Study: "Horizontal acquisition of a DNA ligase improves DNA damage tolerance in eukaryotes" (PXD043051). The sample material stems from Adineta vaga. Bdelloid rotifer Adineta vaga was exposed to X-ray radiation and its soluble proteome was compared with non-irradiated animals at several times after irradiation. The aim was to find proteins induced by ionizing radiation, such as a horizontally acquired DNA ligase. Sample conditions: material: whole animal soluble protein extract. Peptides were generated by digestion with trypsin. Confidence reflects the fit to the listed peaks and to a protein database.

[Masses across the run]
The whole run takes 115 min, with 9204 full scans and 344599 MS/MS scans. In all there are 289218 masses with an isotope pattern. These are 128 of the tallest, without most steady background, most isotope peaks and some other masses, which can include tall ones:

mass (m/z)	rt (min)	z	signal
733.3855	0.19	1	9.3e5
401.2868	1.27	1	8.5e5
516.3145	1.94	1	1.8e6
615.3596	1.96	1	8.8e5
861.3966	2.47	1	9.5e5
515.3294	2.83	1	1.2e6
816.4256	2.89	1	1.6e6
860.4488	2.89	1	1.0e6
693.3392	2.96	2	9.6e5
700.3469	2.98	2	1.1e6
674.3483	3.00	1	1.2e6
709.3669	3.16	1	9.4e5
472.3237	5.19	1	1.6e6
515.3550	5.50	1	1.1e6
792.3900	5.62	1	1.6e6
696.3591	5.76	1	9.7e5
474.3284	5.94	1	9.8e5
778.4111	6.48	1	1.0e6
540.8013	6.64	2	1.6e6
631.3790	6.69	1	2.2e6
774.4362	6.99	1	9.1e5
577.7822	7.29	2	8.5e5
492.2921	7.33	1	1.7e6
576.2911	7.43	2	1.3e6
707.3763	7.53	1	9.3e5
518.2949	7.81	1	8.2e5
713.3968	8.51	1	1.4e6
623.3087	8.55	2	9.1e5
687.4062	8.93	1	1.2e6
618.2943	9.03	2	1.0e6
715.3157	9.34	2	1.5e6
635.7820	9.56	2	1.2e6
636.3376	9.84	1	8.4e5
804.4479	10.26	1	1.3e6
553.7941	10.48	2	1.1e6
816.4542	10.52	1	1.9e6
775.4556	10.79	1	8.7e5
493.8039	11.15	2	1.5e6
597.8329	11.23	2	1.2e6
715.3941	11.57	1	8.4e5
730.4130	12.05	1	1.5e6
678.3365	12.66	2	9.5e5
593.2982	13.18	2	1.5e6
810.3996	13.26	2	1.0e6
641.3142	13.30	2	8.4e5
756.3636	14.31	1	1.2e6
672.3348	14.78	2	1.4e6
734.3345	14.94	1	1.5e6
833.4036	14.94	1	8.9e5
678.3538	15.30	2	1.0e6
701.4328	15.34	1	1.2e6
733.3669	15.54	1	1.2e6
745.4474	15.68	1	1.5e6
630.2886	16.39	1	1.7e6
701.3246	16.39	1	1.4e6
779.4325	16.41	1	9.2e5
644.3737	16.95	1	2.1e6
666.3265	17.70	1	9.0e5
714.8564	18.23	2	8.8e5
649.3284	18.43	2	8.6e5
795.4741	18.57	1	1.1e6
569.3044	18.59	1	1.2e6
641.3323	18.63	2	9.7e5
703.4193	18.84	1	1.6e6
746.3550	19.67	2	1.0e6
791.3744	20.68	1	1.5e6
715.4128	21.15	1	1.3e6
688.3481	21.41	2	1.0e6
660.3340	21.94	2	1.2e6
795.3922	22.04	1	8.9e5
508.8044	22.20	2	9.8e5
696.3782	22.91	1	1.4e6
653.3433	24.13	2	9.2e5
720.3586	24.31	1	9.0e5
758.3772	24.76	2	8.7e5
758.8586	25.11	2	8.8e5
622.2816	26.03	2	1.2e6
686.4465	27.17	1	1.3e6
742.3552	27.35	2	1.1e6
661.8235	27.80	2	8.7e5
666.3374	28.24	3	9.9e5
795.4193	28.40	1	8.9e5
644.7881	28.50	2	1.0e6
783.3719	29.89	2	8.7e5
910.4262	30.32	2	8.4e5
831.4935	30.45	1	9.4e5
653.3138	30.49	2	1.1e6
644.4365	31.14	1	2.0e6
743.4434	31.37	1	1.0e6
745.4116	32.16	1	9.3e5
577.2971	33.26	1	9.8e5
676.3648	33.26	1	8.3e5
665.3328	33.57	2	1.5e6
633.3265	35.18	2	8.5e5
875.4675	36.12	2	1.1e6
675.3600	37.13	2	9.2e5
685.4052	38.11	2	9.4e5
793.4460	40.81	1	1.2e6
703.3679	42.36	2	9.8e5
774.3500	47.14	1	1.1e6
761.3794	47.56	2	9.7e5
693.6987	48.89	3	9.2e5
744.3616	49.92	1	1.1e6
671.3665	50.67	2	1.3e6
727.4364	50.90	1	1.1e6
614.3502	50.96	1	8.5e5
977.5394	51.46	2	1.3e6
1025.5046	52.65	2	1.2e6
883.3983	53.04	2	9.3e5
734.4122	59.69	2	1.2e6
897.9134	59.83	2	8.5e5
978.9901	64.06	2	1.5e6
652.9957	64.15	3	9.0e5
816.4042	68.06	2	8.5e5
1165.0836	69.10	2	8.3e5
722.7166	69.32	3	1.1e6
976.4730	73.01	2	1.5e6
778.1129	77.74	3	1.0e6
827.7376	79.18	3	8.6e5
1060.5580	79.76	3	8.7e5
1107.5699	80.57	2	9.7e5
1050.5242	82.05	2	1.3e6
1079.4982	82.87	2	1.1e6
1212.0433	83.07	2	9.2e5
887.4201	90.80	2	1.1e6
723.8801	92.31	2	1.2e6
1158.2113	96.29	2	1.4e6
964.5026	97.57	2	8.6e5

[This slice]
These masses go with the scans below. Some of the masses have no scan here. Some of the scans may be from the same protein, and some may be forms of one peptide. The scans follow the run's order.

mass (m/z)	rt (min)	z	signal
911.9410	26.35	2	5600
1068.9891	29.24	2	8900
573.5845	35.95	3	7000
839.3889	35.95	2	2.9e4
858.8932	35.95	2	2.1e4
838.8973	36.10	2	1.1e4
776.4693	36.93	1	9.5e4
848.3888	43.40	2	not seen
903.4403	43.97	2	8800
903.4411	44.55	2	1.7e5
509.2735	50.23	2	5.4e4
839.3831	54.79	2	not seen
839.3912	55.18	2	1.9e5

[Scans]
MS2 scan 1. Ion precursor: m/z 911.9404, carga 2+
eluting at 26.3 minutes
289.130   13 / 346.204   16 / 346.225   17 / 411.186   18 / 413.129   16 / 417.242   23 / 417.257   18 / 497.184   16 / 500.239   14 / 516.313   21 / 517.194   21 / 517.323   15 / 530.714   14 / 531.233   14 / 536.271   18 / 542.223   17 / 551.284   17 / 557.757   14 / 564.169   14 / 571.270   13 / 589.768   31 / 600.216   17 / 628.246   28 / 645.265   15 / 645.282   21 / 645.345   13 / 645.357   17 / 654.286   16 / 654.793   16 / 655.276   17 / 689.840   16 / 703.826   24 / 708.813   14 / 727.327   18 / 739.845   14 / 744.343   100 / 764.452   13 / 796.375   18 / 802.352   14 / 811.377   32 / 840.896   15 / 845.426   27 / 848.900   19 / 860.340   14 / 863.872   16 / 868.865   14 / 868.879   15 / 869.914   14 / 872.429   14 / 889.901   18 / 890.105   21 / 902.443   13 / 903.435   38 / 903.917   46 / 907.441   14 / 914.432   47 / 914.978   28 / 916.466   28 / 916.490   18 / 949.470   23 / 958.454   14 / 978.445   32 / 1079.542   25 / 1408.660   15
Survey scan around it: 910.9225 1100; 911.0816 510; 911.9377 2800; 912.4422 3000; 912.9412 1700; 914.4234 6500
Peak annotations:
* 346.204 = y4
* 417.242 = y5
* 516.313 = y6
* 645.357 = y7
* 845.426 = y9
* 916.466 = y10
* 1079.542 = y11
* 289.130 = b2
* 531.233 = b4
* 645.282 = b5
* 744.343 = b6
* 978.445 = b8
* 589.768 = b10²⁺
* 654.286 = b11²⁺
* 703.826 = b12²⁺
* 628.246 = b5-NH3
* 727.327 = b6-NH3
* 903.435 = parent-NH3²⁺
* 654.793 = b11²⁺ iso1
Proposed peptides:
- KC[Carbamidomethyl]NQNVYAAEEVAAAGK (99%)
Source protein: LIM zinc-binding domain-containing protein (EDS130_LOCUS13310, A0A814SZD4, Adineta ricciae)

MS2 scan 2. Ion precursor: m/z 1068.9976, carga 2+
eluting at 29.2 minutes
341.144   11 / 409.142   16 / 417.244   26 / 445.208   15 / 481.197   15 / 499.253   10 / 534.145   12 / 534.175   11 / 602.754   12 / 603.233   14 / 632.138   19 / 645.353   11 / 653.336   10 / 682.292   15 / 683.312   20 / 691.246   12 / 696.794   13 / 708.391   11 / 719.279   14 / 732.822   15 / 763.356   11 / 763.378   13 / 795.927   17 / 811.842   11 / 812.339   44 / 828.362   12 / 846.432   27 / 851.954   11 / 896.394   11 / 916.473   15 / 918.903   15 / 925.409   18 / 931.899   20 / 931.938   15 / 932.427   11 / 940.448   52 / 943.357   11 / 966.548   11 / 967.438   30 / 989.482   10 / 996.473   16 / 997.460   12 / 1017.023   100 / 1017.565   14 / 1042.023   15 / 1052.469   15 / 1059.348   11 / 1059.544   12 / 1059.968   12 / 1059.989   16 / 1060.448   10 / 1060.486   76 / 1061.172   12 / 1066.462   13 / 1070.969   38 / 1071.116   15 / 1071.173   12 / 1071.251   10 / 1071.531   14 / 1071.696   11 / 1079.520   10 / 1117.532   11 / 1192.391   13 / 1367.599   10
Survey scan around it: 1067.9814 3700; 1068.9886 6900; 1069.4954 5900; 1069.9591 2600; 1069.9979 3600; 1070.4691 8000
Against scan 1, the neutral mass is about 314.11 Da heavier. Shared peaks include that scan's y5, y7, y10 and y11. Shifted by that mass: scan 1's b2 to 603.233 (b4 here).
Peak annotations:
* 417.244 = y5
* 645.353 = y7
* 916.473 = y10
* 1079.520 = y11
* 940.448 = y17²⁺
* 603.233 = b4
* 682.292 = b11²⁺
* 896.394 = b15²⁺
* 931.899 = b16²⁺
* 967.438 = b17²⁺
* 931.938 = y17-NH3²⁺
* 602.754 = b9-NH3²⁺
* 1059.989 = parent-H2O²⁺
* 1060.486 = parent-NH3²⁺
Proposed peptides:
- C[Carbamidomethyl]PK[Carbamidomethyl]C[Carbamidomethyl]NQNVYAAEEVAAAGK (65%)
Source protein: LIM zinc-binding domain-containing protein (EDS130_LOCUS13310, A0A814SZD4, Adineta ricciae), if the peptide is right

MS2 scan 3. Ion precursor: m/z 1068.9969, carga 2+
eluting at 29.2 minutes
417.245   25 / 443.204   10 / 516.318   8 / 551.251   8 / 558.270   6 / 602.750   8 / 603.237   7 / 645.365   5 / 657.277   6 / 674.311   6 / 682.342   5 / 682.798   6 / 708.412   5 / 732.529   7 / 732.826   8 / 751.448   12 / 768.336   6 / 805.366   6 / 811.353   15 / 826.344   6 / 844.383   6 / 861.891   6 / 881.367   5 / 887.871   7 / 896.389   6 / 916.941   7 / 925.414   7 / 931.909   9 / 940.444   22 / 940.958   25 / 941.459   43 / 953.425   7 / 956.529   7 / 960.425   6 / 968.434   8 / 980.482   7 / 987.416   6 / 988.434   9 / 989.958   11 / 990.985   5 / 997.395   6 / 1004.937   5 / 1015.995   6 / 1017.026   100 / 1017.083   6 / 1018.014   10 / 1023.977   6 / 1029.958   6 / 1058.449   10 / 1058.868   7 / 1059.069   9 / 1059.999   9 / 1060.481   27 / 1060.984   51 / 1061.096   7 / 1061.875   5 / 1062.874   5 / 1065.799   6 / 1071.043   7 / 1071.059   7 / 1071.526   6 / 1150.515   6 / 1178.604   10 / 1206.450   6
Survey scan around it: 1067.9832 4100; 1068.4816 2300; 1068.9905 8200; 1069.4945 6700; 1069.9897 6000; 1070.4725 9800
Against scan 1, this peptide measures about 314.11 Da heavier. The peaks in common include scan 1's y5, y6 and y7. Moved by the same mass, divided by the ion's charge: scan 1's b2 to 603.237 (b4 here), b6 to 1058.449 (b8 here), b11²⁺ to 811.353 (b13²⁺ here).
Peak annotations:
* 417.245 = y5
* 516.318 = y6
* 645.365 = y7
* 1178.604 = y12
* 940.444 = y17²⁺
* 443.204 = b3
* 603.237 = b4
* 1058.449 = b8
* 811.353 = b13²⁺
* 896.389 = b15²⁺
* 931.909 = b16²⁺
* 980.482 = y18-NH3²⁺
* 602.750 = b9-NH3²⁺
* 887.871 = b15-NH3²⁺
* 987.416 = b18-NH3²⁺
* 1059.999 = parent-H2O²⁺
* 1060.481 = parent-NH3²⁺
* 1060.984 = parent-NH3²⁺ iso1
Proposed peptides:
- C[Carbamidomethyl]PK[Carbamidomethyl]C[Carbamidomethyl]NQNVYAAEEVAAAGK (75%)
Source protein: LIM zinc-binding domain-containing protein (EDS130_LOCUS13310, A0A814SZD4, Adineta ricciae), if the peptide is right

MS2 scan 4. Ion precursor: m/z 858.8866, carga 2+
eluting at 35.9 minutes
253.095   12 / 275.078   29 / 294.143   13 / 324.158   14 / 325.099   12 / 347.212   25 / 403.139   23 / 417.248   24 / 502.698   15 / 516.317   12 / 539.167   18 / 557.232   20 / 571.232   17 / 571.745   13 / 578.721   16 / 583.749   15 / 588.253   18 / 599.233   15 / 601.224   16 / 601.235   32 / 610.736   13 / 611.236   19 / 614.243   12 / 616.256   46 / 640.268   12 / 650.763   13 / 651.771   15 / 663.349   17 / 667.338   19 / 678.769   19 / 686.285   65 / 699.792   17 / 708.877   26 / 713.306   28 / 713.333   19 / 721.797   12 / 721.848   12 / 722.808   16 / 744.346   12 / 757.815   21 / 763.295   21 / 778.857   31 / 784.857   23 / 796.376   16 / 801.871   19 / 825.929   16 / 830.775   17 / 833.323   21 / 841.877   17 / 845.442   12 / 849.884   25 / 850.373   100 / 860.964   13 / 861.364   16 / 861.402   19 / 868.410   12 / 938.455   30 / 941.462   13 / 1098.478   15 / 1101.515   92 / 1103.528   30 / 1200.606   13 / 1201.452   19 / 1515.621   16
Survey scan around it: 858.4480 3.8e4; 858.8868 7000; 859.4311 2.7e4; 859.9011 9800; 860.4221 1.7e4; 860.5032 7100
Peak annotations:
* 417.248 = y5
* 516.317 = y6
* 667.338 = y7
* 796.376 = y8
* 938.455 = y10
* 1101.515 = y11
* 1200.606 = y12
* 721.848 = y14²⁺
* 778.857 = y15²⁺
* 275.078 = b2
* 403.139 = b3
* 616.256 = b5
* 1201.452 = b10
* 713.333 = y14-NH3²⁺
* 599.233 = b5-NH3
* 833.323 = b7-NH3
* 588.253 = a5
* 849.884 = parent-H2O²⁺
* 850.373 = parent-NH3²⁺
Proposed peptides:
- C[Carbamidomethyl]NQNVYAAEEVAAAGK with a sodium ion in place of a proton (+21.982 Da); the site is not settled (90%)
Source protein: LIM zinc-binding domain-containing protein (EDS130_LOCUS13310, A0A814SZD4, Adineta ricciae)

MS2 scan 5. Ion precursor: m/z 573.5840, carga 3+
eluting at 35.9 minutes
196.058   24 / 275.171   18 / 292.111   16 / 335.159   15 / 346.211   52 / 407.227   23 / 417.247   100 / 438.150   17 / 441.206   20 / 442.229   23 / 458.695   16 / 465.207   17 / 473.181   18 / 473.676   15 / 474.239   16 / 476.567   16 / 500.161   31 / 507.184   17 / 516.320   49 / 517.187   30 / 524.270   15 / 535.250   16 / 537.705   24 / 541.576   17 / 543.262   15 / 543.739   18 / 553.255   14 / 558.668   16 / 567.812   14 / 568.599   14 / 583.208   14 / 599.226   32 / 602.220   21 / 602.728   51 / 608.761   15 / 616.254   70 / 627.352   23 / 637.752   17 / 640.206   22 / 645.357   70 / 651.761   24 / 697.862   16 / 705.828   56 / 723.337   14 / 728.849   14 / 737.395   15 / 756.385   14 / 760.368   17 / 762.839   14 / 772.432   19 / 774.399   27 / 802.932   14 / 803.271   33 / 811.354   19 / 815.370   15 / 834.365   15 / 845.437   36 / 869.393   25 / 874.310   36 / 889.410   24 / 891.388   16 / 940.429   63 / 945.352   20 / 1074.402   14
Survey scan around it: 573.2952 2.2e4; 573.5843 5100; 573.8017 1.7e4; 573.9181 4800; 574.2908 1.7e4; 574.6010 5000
Peak annotations: none
Proposed peptides: unknown

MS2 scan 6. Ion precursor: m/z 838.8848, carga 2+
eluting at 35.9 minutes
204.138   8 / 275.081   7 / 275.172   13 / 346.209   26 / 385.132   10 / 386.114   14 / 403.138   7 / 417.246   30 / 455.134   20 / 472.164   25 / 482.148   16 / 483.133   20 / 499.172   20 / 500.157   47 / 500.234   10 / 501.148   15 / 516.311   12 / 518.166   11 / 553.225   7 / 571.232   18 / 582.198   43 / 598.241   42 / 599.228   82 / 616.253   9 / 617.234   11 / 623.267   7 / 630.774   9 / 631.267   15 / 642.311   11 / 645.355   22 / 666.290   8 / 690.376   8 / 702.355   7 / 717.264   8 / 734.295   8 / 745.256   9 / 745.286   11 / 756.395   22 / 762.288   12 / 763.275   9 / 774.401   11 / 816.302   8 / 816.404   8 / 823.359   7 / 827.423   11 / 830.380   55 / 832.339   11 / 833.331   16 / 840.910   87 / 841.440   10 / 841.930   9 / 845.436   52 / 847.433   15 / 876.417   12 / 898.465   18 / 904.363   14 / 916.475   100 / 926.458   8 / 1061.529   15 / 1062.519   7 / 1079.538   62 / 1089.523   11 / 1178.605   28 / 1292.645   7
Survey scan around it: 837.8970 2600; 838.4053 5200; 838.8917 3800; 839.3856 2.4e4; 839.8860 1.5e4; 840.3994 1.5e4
Peak annotations: none
Proposed peptides: none found

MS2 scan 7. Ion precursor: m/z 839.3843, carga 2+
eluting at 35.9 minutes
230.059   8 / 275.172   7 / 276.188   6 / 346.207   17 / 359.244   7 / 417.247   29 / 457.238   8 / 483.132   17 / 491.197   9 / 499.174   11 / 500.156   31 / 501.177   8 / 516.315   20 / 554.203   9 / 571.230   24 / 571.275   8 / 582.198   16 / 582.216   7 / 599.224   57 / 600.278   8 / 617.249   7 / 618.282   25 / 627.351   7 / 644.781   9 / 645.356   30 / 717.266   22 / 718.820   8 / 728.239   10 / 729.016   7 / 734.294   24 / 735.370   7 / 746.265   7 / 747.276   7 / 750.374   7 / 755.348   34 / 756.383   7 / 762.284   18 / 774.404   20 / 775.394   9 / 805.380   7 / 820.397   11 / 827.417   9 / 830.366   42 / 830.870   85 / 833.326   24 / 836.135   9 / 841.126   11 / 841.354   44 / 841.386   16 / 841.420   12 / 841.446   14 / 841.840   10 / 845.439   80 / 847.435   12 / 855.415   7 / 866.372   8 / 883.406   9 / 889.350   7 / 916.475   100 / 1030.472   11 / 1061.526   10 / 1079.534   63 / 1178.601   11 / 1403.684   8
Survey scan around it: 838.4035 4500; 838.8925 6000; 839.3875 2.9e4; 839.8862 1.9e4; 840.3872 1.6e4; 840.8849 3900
Peak annotations:
* 275.172 = y3
* 346.207 = y4
* 417.247 = y5
* 516.315 = y6
* 645.356 = y7
* 774.404 = y8
* 845.439 = y9
* 916.475 = y10
* 1079.534 = y11
* 1178.601 = y12
* 1403.684 = y14
* 500.156 = b4
* 599.224 = b5
* 762.284 = b6
* 833.326 = b7
* 627.351 = y7-H2O
* 756.383 = y8-H2O
* 827.417 = y9-H2O
* 1061.526 = y11-H2O
* 483.132 = b4-NH3
* 582.198 = b5-NH3
* 571.230 = a5
* 734.294 = a6
* 830.366 = parent-H2O²⁺
* 830.870 = parent-NH3²⁺
Proposed peptides:
- C[Carbamidomethyl]NQN[Ammonia-loss]VYAAEEVAAAGK (30%)
- C[Carbamidomethyl]N[Ammonia-loss]QNVYAAEEVAAAGK (25%)
- C[Carbamidomethyl]NQ[Ammonia-loss]NVYAAEEVAAAGK (20%)
Source protein: LIM zinc-binding domain-containing protein (EDS130_LOCUS13310, A0A814SZD4, Adineta ricciae), if the peptide is right

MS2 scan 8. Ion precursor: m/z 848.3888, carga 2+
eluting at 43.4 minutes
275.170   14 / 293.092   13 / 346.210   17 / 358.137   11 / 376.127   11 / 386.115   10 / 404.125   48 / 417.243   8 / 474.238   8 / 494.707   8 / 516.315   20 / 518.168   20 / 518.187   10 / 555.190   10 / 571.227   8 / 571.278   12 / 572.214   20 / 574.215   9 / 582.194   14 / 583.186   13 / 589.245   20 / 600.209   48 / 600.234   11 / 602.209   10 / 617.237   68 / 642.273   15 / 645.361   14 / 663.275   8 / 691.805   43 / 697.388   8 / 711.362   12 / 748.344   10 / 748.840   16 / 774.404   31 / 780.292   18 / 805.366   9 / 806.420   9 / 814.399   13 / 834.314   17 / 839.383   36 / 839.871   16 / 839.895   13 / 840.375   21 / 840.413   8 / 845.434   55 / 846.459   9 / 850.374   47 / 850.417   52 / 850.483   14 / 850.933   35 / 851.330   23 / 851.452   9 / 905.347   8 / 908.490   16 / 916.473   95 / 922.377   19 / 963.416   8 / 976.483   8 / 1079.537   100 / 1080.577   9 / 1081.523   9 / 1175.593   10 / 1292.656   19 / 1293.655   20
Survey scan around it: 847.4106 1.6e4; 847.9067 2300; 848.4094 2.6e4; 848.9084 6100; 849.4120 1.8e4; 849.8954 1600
Against scan 1, this peptide measures about 127.10 Da lighter. Recurring here: scan 1's y4, y5, y6, y7, y9, y10 and y11. Moved by the same mass: that scan's b4 to 404.125 (b3 here), b5 to 518.168 (b4 here), b6 to 617.237 (b5 here), b8 to 851.330 (b7 here).
Peak annotations:
* 275.170 = y3
* 346.210 = y4
* 417.243 = y5
* 516.315 = y6
* 645.361 = y7
* 774.404 = y8
* 845.434 = y9
* 916.473 = y10
* 1079.537 = y11
* 1292.656 = y13
* 404.125 = b3
* 518.168 = b4
* 617.237 = b5
* 780.292 = b6
* 851.330 = b7
* 922.377 = b8
* 386.115 = b3-H2O
* 600.209 = b5-NH3
* 834.314 = b7-NH3
* 905.347 = b8-NH3
* 376.127 = a3
* 589.245 = a5
* 839.383 = parent-H2O²⁺
* 839.871 = parent-NH3²⁺
* 358.137 = internal-N[Deamidated]QN
* 840.375 = parent-NH3²⁺ iso1
* 1293.655 = y13 iso1
Proposed peptides:
- C[Carbamidomethyl]N[Deamidated]QNVYAAEEVAAAGK (75%)
- C[Carbamidomethyl]NQ[Deamidated]NVYAAEEVAAAGK (25%)
Source protein: LIM zinc-binding domain-containing protein (EDS130_LOCUS13310, A0A814SZD4, Adineta ricciae)

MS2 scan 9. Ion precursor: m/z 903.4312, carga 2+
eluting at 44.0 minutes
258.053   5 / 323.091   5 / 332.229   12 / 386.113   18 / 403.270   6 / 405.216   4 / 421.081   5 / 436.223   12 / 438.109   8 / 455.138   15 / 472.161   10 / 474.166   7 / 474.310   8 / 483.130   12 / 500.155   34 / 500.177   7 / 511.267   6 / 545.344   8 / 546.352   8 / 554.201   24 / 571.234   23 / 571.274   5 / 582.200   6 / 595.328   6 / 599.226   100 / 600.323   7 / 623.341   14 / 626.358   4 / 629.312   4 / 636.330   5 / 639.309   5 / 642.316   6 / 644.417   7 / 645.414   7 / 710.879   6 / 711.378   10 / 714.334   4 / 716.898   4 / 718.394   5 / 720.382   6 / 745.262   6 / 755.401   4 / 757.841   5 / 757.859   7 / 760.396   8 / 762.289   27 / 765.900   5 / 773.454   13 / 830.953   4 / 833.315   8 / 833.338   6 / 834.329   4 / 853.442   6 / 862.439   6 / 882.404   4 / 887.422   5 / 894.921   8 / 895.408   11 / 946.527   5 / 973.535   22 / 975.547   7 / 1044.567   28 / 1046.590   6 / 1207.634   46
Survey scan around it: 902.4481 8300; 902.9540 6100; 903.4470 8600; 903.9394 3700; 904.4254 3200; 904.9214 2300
Peak annotations:
* 332.229 = y3
* 403.270 = y4
* 474.310 = y5
* 545.344 = y6
* 644.417 = y7
* 773.454 = y8
* 973.535 = y10
* 1044.567 = y11
* 1207.634 = y12
* 710.879 = y14²⁺
* 258.053 = b2
* 386.113 = b3
* 500.155 = b4
* 599.226 = b5
* 762.289 = b6
* 833.315 = b7
* 765.900 = y15-H2O²⁺
* 483.130 = b4-NH3
* 582.200 = b5-NH3
* 745.262 = b6-NH3
* 472.161 = a4
* 571.234 = a5
* 894.921 = parent-NH3²⁺
* 405.216 = internal-VYAA
* 711.378 = y14²⁺ iso1
Proposed peptides:
- C[Carbamidomethyl]N[Ammonia-loss]QNVYAAEEVAAAGKK (50%)
- C[Carbamidomethyl]NQ[Ammonia-loss]NVYAAEEVAAAGKK (25%)
Source protein: LIM zinc-binding domain-containing protein (EDS130_LOCUS13310, A0A814SZD4, Adineta ricciae), if the peptide is right

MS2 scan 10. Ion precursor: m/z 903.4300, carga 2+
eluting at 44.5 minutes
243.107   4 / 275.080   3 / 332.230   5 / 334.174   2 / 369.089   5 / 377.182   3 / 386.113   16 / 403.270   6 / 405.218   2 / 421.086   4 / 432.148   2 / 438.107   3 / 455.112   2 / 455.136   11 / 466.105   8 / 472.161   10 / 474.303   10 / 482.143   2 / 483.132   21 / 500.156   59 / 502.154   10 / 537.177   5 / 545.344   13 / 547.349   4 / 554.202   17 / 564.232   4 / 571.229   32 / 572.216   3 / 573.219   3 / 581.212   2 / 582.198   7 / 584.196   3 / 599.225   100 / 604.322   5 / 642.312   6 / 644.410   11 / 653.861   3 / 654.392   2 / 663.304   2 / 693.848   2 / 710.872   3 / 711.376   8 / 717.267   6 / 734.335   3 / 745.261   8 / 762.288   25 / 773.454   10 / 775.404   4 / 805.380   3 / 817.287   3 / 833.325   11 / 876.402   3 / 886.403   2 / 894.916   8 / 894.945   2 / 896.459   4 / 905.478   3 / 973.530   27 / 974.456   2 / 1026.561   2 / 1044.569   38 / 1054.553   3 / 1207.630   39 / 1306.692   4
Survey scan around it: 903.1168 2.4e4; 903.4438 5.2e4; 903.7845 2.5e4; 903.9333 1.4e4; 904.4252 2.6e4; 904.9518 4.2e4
Peak annotations:
* 332.230 = y3
* 403.270 = y4
* 474.303 = y5
* 545.344 = y6
* 644.410 = y7
* 773.454 = y8
* 973.530 = y10
* 1044.569 = y11
* 1207.630 = y12
* 604.322 = y12²⁺
* 1306.692 = y13
* 653.861 = y13²⁺
* 710.872 = y14²⁺
* 275.080 = b2
* 386.113 = b3
* 500.156 = b4
* 599.225 = b5
* 762.288 = b6
* 833.325 = b7
* 1026.561 = y11-H2O
* 369.089 = b3-NH3
* 482.143 = b4-H2O
* 483.132 = b4-NH3
* 581.212 = b5-H2O
* 582.198 = b5-NH3
* 745.261 = b6-NH3
* 472.161 = a4
* 571.229 = a5
* 894.916 = parent-NH3²⁺
* 334.174 = internal-VYA
* 377.182 = internal-NVY
Proposed peptides:
- C[Carbamidomethyl]NQ[Ammonia-loss]NVYAAEEVAAAGKK (65%)
- C[Carbamidomethyl]N[Ammonia-loss]QNVYAAEEVAAAGKK (5%)
Source protein: LIM zinc-binding domain-containing protein (EDS130_LOCUS13310, A0A814SZD4, Adineta ricciae), if the peptide is right

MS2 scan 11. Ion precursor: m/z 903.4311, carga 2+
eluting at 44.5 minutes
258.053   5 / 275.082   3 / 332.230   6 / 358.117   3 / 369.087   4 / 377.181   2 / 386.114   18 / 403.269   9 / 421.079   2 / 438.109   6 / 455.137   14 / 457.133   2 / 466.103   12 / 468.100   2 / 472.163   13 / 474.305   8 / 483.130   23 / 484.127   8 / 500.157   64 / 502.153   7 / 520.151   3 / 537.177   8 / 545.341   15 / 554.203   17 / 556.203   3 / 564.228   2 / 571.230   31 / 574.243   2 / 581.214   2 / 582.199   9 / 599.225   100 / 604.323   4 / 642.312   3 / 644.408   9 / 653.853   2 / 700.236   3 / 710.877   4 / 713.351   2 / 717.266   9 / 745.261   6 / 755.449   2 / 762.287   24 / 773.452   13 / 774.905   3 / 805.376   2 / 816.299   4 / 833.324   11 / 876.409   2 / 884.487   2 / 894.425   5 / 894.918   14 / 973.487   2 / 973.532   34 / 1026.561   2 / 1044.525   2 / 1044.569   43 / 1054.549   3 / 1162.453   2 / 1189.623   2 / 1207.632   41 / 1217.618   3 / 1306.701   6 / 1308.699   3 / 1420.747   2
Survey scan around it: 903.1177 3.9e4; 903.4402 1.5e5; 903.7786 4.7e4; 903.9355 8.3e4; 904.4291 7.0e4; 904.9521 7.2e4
Peak annotations:
* 332.230 = y3
* 403.269 = y4
* 474.305 = y5
* 545.341 = y6
* 644.408 = y7
* 773.452 = y8
* 973.532 = y10
* 1044.569 = y11
* 1207.632 = y12
* 604.323 = y12²⁺
* 1306.701 = y13
* 653.853 = y13²⁺
* 1420.747 = y14
* 710.877 = y14²⁺
* 774.905 = y15²⁺
* 258.053 = b2
* 386.114 = b3
* 500.157 = b4
* 599.225 = b5
* 762.287 = b6
* 833.324 = b7
* 1162.453 = b10
* 755.449 = y8-H2O
* 884.487 = y9-H2O
* 1026.561 = y11-H2O
* 1189.623 = y12-H2O
* 369.087 = b3-NH3
* 483.130 = b4-NH3
* 581.214 = b5-H2O
* 582.199 = b5-NH3
* 745.261 = b6-NH3
* 816.299 = b7-NH3
* 358.117 = a3
* 472.163 = a4
* 571.230 = a5
* 894.425 = parent-H2O²⁺
* 894.918 = parent-NH3²⁺
* 377.181 = internal-NVY
Proposed peptides:
- C[Carbamidomethyl]N[Ammonia-loss]QNVYAAEEVAAAGKK (60%)
- C[Carbamidomethyl]NQ[Ammonia-loss]NVYAAEEVAAAGKK (10%)
Source protein: LIM zinc-binding domain-containing protein (EDS130_LOCUS13310, A0A814SZD4, Adineta ricciae), if the peptide is right

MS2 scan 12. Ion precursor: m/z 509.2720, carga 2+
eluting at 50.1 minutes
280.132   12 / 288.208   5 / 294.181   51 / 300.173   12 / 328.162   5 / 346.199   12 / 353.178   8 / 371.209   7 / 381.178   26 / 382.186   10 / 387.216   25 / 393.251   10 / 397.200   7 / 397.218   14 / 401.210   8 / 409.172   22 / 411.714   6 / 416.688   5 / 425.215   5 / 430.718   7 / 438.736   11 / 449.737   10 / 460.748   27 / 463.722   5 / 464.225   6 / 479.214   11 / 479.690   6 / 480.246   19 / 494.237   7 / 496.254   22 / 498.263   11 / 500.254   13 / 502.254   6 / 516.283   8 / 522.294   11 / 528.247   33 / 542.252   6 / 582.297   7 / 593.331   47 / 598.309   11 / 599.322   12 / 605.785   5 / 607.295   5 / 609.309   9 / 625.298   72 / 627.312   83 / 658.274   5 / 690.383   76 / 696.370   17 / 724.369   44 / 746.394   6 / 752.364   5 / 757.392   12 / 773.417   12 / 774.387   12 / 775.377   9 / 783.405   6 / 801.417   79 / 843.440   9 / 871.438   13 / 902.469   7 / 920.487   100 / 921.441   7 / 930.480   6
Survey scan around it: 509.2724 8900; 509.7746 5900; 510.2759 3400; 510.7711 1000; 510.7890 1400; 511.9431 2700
Peak annotations:
* 294.181 = y2
* 393.251 = y3
* 522.294 = y4
* 593.331 = y5
* 690.383 = y6
* 773.417 = y7
* 387.216 = y7²⁺
* 920.487 = y8
* 460.748 = y8²⁺
* 328.162 = b3
* 425.215 = b4
* 496.254 = b5
* 625.298 = b6
* 724.369 = b7
* 871.438 = b8
* 902.469 = y8-H2O
* 607.295 = b6-H2O
* 300.173 = a3
* 696.370 = a7
* 843.440 = a8
* 381.178 = internal-T[Dehydrated]PAE
Proposed peptides:
- PFT[Dehydrated]PAEVFK (90%)
Source protein: LIM zinc-binding domain-containing protein (EDS130_LOCUS13310, A0A814SZD4, Adineta ricciae)

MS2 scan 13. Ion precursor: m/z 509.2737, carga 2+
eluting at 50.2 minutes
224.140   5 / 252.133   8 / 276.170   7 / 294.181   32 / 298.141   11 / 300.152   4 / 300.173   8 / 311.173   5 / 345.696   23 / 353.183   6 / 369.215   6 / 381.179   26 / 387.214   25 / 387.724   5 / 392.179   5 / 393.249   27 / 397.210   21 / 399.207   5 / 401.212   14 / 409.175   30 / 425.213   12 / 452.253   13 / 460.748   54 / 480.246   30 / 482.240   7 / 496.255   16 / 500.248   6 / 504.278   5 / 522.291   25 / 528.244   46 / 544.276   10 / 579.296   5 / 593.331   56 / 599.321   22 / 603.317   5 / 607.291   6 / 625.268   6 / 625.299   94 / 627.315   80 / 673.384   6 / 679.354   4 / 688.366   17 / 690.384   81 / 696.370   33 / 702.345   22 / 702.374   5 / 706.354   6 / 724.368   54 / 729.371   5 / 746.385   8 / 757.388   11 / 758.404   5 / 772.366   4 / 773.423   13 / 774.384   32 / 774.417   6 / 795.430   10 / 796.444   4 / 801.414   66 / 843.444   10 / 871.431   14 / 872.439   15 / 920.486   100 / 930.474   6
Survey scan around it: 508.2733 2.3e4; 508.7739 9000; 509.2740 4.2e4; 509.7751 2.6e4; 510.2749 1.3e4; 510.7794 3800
Same precursor as scan 12 and at about the same time. Recurring here: that scan's y3, y4, y5, y6, y7, y7²⁺, y8 and y8²⁺.
Peak annotations:
* 294.181 = y2
* 393.249 = y3
* 522.291 = y4
* 593.331 = y5
* 690.384 = y6
* 345.696 = y6²⁺
* 773.423 = y7
* 387.214 = y7²⁺
* 920.486 = y8
* 460.748 = y8²⁺
* 425.213 = b4
* 496.255 = b5
* 625.299 = b6
* 724.368 = b7
* 871.431 = b8
* 276.170 = y2-H2O
* 504.278 = y4-H2O
* 607.291 = b6-H2O
* 706.354 = b7-H2O
* 300.173 = a3
* 696.370 = a7
* 843.444 = a8
* 252.133 = internal-T[Dehydrated]PA
* 298.141 = internal-PAE
* 381.179 = internal-T[Dehydrated]PAE
* 397.210 = internal-PAEV
* 544.276 = internal-PAEVF
* 872.439 = b8 iso1
Proposed peptides:
- PFT[Dehydrated]PAEVFK (90%)
Source protein: LIM zinc-binding domain-containing protein (EDS130_LOCUS13310, A0A814SZD4, Adineta ricciae)

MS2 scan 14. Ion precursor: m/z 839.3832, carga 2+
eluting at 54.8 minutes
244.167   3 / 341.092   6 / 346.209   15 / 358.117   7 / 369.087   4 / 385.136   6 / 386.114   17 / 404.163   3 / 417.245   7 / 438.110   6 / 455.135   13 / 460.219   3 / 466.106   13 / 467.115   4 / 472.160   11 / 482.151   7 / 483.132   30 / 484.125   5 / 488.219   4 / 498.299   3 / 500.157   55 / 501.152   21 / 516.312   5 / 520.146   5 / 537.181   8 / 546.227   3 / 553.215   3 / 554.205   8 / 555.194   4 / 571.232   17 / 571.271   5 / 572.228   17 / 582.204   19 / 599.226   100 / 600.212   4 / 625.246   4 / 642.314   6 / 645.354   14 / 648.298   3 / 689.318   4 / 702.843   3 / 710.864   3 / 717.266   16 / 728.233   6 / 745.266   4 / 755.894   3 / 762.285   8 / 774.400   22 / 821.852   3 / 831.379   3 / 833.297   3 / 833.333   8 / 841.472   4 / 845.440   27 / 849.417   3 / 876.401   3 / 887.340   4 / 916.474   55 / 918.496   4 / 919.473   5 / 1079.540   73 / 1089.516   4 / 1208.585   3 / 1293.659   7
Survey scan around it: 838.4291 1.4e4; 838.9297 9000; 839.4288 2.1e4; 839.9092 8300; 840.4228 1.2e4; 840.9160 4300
Relative to scan 1, the neutral mass is about 145.11 Da lighter. The peaks in common include scan 1's y4, y5, y6, y7, y9, y10 and y11. Shifted by that mass: that scan's b4 to 386.114 (b3 here), b5 to 500.157 (b4 here), b6 to 599.226 (b5 here), b8 to 833.333 (b7 here).
Peak annotations:
* 346.209 = y4
* 417.245 = y5
* 516.312 = y6
* 645.354 = y7
* 774.400 = y8
* 845.440 = y9
* 916.474 = y10
* 1079.540 = y11
* 710.864 = y14²⁺
* 386.114 = b3
* 500.157 = b4
* 599.226 = b5
* 762.285 = b6
* 833.333 = b7
* 369.087 = b3-NH3
* 482.151 = b4-H2O
* 483.132 = b4-NH3
* 582.204 = b5-NH3
* 745.266 = b6-NH3
* 887.340 = b8-NH3
* 358.117 = a3
* 472.160 = a4
* 571.232 = a5
Proposed peptides:
- C[Carbamidomethyl]N[Ammonia-loss]QNVYAAEEVAAAGK (55%)
- C[Carbamidomethyl]NQ[Ammonia-loss]NVYAAEEVAAAGK (20%)
Source protein: LIM zinc-binding domain-containing protein (EDS130_LOCUS13310, A0A814SZD4, Adineta ricciae), if the peptide is right

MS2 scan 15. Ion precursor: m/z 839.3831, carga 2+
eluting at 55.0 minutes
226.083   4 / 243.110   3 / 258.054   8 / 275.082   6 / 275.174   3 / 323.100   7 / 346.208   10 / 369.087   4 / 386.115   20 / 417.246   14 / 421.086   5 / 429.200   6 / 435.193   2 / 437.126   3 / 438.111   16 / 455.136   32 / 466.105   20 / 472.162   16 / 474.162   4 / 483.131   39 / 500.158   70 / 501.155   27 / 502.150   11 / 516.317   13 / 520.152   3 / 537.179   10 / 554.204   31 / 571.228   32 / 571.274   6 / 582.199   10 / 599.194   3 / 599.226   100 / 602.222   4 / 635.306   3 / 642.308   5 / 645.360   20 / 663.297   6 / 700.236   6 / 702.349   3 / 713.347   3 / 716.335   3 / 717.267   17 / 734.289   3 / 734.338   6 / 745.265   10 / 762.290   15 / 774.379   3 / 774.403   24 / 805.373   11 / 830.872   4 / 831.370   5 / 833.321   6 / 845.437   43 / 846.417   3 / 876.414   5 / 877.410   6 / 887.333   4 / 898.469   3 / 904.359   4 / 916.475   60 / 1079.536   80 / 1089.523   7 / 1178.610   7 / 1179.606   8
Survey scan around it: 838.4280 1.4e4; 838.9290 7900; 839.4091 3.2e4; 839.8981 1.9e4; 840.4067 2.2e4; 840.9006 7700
Relative to scan 4, this peptide measures about 39.01 Da lighter. The peaks in common include scan 4's b2, y5 and y6. Moved by the same mass, divided by the ion's charge: that scan's y14²⁺ to 702.349.
Peak annotations:
* 275.174 = y3
* 346.208 = y4
* 417.246 = y5
* 516.317 = y6
* 645.360 = y7
* 774.403 = y8
* 845.437 = y9
* 916.475 = y10
* 1079.536 = y11
* 1178.610 = y12
* 702.349 = y14²⁺
* 275.082 = b2
* 386.115 = b3
* 500.158 = b4
* 599.226 = b5
* 762.290 = b6
* 833.321 = b7
* 904.359 = b8
* 898.469 = y10-H2O
* 258.054 = b2-NH3
* 369.087 = b3-NH3
* 483.131 = b4-NH3
* 582.199 = b5-NH3
* 745.265 = b6-NH3
* 887.333 = b8-NH3
* 472.162 = a4
* 571.228 = a5
* 830.872 = parent-NH3²⁺
* 226.083 = internal-NQ[Ammonia-loss]
* 429.200 = internal-AEEV
* 831.370 = parent-NH3²⁺ iso1
* 1179.606 = y12 iso1
Proposed peptides:
- C[Carbamidomethyl]NQ[Ammonia-loss]NVYAAEEVAAAGK (70%)
Source protein: LIM zinc-binding domain-containing protein (EDS130_LOCUS13310, A0A814SZD4, Adineta ricciae), if the peptide is right

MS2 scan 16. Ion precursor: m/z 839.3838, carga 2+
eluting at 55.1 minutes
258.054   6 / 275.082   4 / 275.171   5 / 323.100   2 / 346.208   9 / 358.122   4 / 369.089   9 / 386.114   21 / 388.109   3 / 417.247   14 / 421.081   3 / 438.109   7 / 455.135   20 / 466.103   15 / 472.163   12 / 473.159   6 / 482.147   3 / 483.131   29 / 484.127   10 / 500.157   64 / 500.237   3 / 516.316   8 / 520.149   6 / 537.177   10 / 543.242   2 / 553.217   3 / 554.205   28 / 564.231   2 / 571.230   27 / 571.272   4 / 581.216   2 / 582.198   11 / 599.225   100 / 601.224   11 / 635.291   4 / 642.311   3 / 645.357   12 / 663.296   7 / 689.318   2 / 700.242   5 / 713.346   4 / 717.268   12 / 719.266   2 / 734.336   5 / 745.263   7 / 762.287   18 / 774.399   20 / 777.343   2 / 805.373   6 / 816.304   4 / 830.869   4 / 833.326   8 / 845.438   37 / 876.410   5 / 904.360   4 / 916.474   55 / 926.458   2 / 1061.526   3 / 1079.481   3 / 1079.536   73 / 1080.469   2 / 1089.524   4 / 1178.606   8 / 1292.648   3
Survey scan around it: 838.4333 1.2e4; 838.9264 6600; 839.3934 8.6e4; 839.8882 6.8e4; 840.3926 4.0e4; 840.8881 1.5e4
Relative to scan 4, this peptide measures about 39.01 Da lighter. The peaks in common include that scan's b2, y5 and y6.
Peak annotations:
* 275.171 = y3
* 346.208 = y4
* 417.247 = y5
* 516.316 = y6
* 645.357 = y7
* 774.399 = y8
* 845.438 = y9
* 916.474 = y10
* 1079.536 = y11
* 1178.606 = y12
* 1292.648 = y13
* 275.082 = b2
* 386.114 = b3
* 500.157 = b4
* 599.225 = b5
* 762.287 = b6
* 833.326 = b7
* 904.360 = b8
* 1061.526 = y11-H2O
* 258.054 = b2-NH3
* 369.089 = b3-NH3
* 482.147 = b4-H2O
* 483.131 = b4-NH3
* 581.216 = b5-H2O
* 582.198 = b5-NH3
* 745.263 = b6-NH3
* 816.304 = b7-NH3
* 358.122 = a3
* 472.163 = a4
* 571.230 = a5
* 830.869 = parent-NH3²⁺
Proposed peptides:
- C[Carbamidomethyl]NQ[Ammonia-loss]NVYAAEEVAAAGK (55%)
- C[Carbamidomethyl]N[Ammonia-loss]QNVYAAEEVAAAGK (20%)
Source protein: LIM zinc-binding domain-containing protein (EDS130_LOCUS13310, A0A814SZD4, Adineta ricciae), if the peptide is right

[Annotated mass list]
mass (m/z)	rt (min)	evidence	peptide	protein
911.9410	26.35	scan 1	KC[Carbamidomethyl]NQNVYAAEEVAAAGK	LIM zinc-binding domain-containing protein (A0A814SZD4)
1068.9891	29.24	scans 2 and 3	C[Carbamidomethyl]PK[Carbamidomethyl]C[Carbamidomethyl]NQNVYAAEEVAAAGK (uncertain)	LIM zinc-binding domain-containing protein (A0A814SZD4), if the peptide is right
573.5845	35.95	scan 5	unlabelled	-
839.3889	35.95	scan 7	C[Carbamidomethyl]NQN[Ammonia-loss]VYAAEEVAAAGK (only a guess)	LIM zinc-binding domain-containing protein (A0A814SZD4), if the peptide is right
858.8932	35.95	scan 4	C[Carbamidomethyl]NQNVYAAEEVAAAGK plus a sodium ion in place of a proton (+21.982 Da), site not determined	LIM zinc-binding domain-containing protein (A0A814SZD4)
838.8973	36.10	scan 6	unlabelled	-
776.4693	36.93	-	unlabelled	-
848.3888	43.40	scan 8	C[Carbamidomethyl]N[Deamidated]QNVYAAEEVAAAGK (site uncertain)	LIM zinc-binding domain-containing protein (A0A814SZD4)
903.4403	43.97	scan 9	C[Carbamidomethyl]N[Ammonia-loss]QNVYAAEEVAAAGKK (only a guess)	LIM zinc-binding domain-containing protein (A0A814SZD4), if the peptide is right
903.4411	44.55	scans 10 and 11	C[Carbamidomethyl]NQ[Ammonia-loss]NVYAAEEVAAAGKK (uncertain)	LIM zinc-binding domain-containing protein (A0A814SZD4), if the peptide is right
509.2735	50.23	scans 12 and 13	PFT[Dehydrated]PAEVFK	LIM zinc-binding domain-containing protein (A0A814SZD4)
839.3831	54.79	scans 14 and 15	C[Carbamidomethyl]NQ[Ammonia-loss]NVYAAEEVAAAGK (uncertain)	LIM zinc-binding domain-containing protein (A0A814SZD4), if the peptide is right
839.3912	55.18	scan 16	C[Carbamidomethyl]NQ[Ammonia-loss]NVYAAEEVAAAGK (uncertain)	LIM zinc-binding domain-containing protein (A0A814SZD4), if the peptide is right

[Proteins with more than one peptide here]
- Scans 1, 4, 8, 12 and 13: 3 peptides of LIM zinc-binding domain-containing protein (EDS130_LOCUS13310, A0A814SZD4, Adineta ricciae). These scans cover residues 2-10 and 13-29 of its 114 residues. Scans 2, 3, 7, 9, 10, 11, 14, 15 and 16 may belong here too.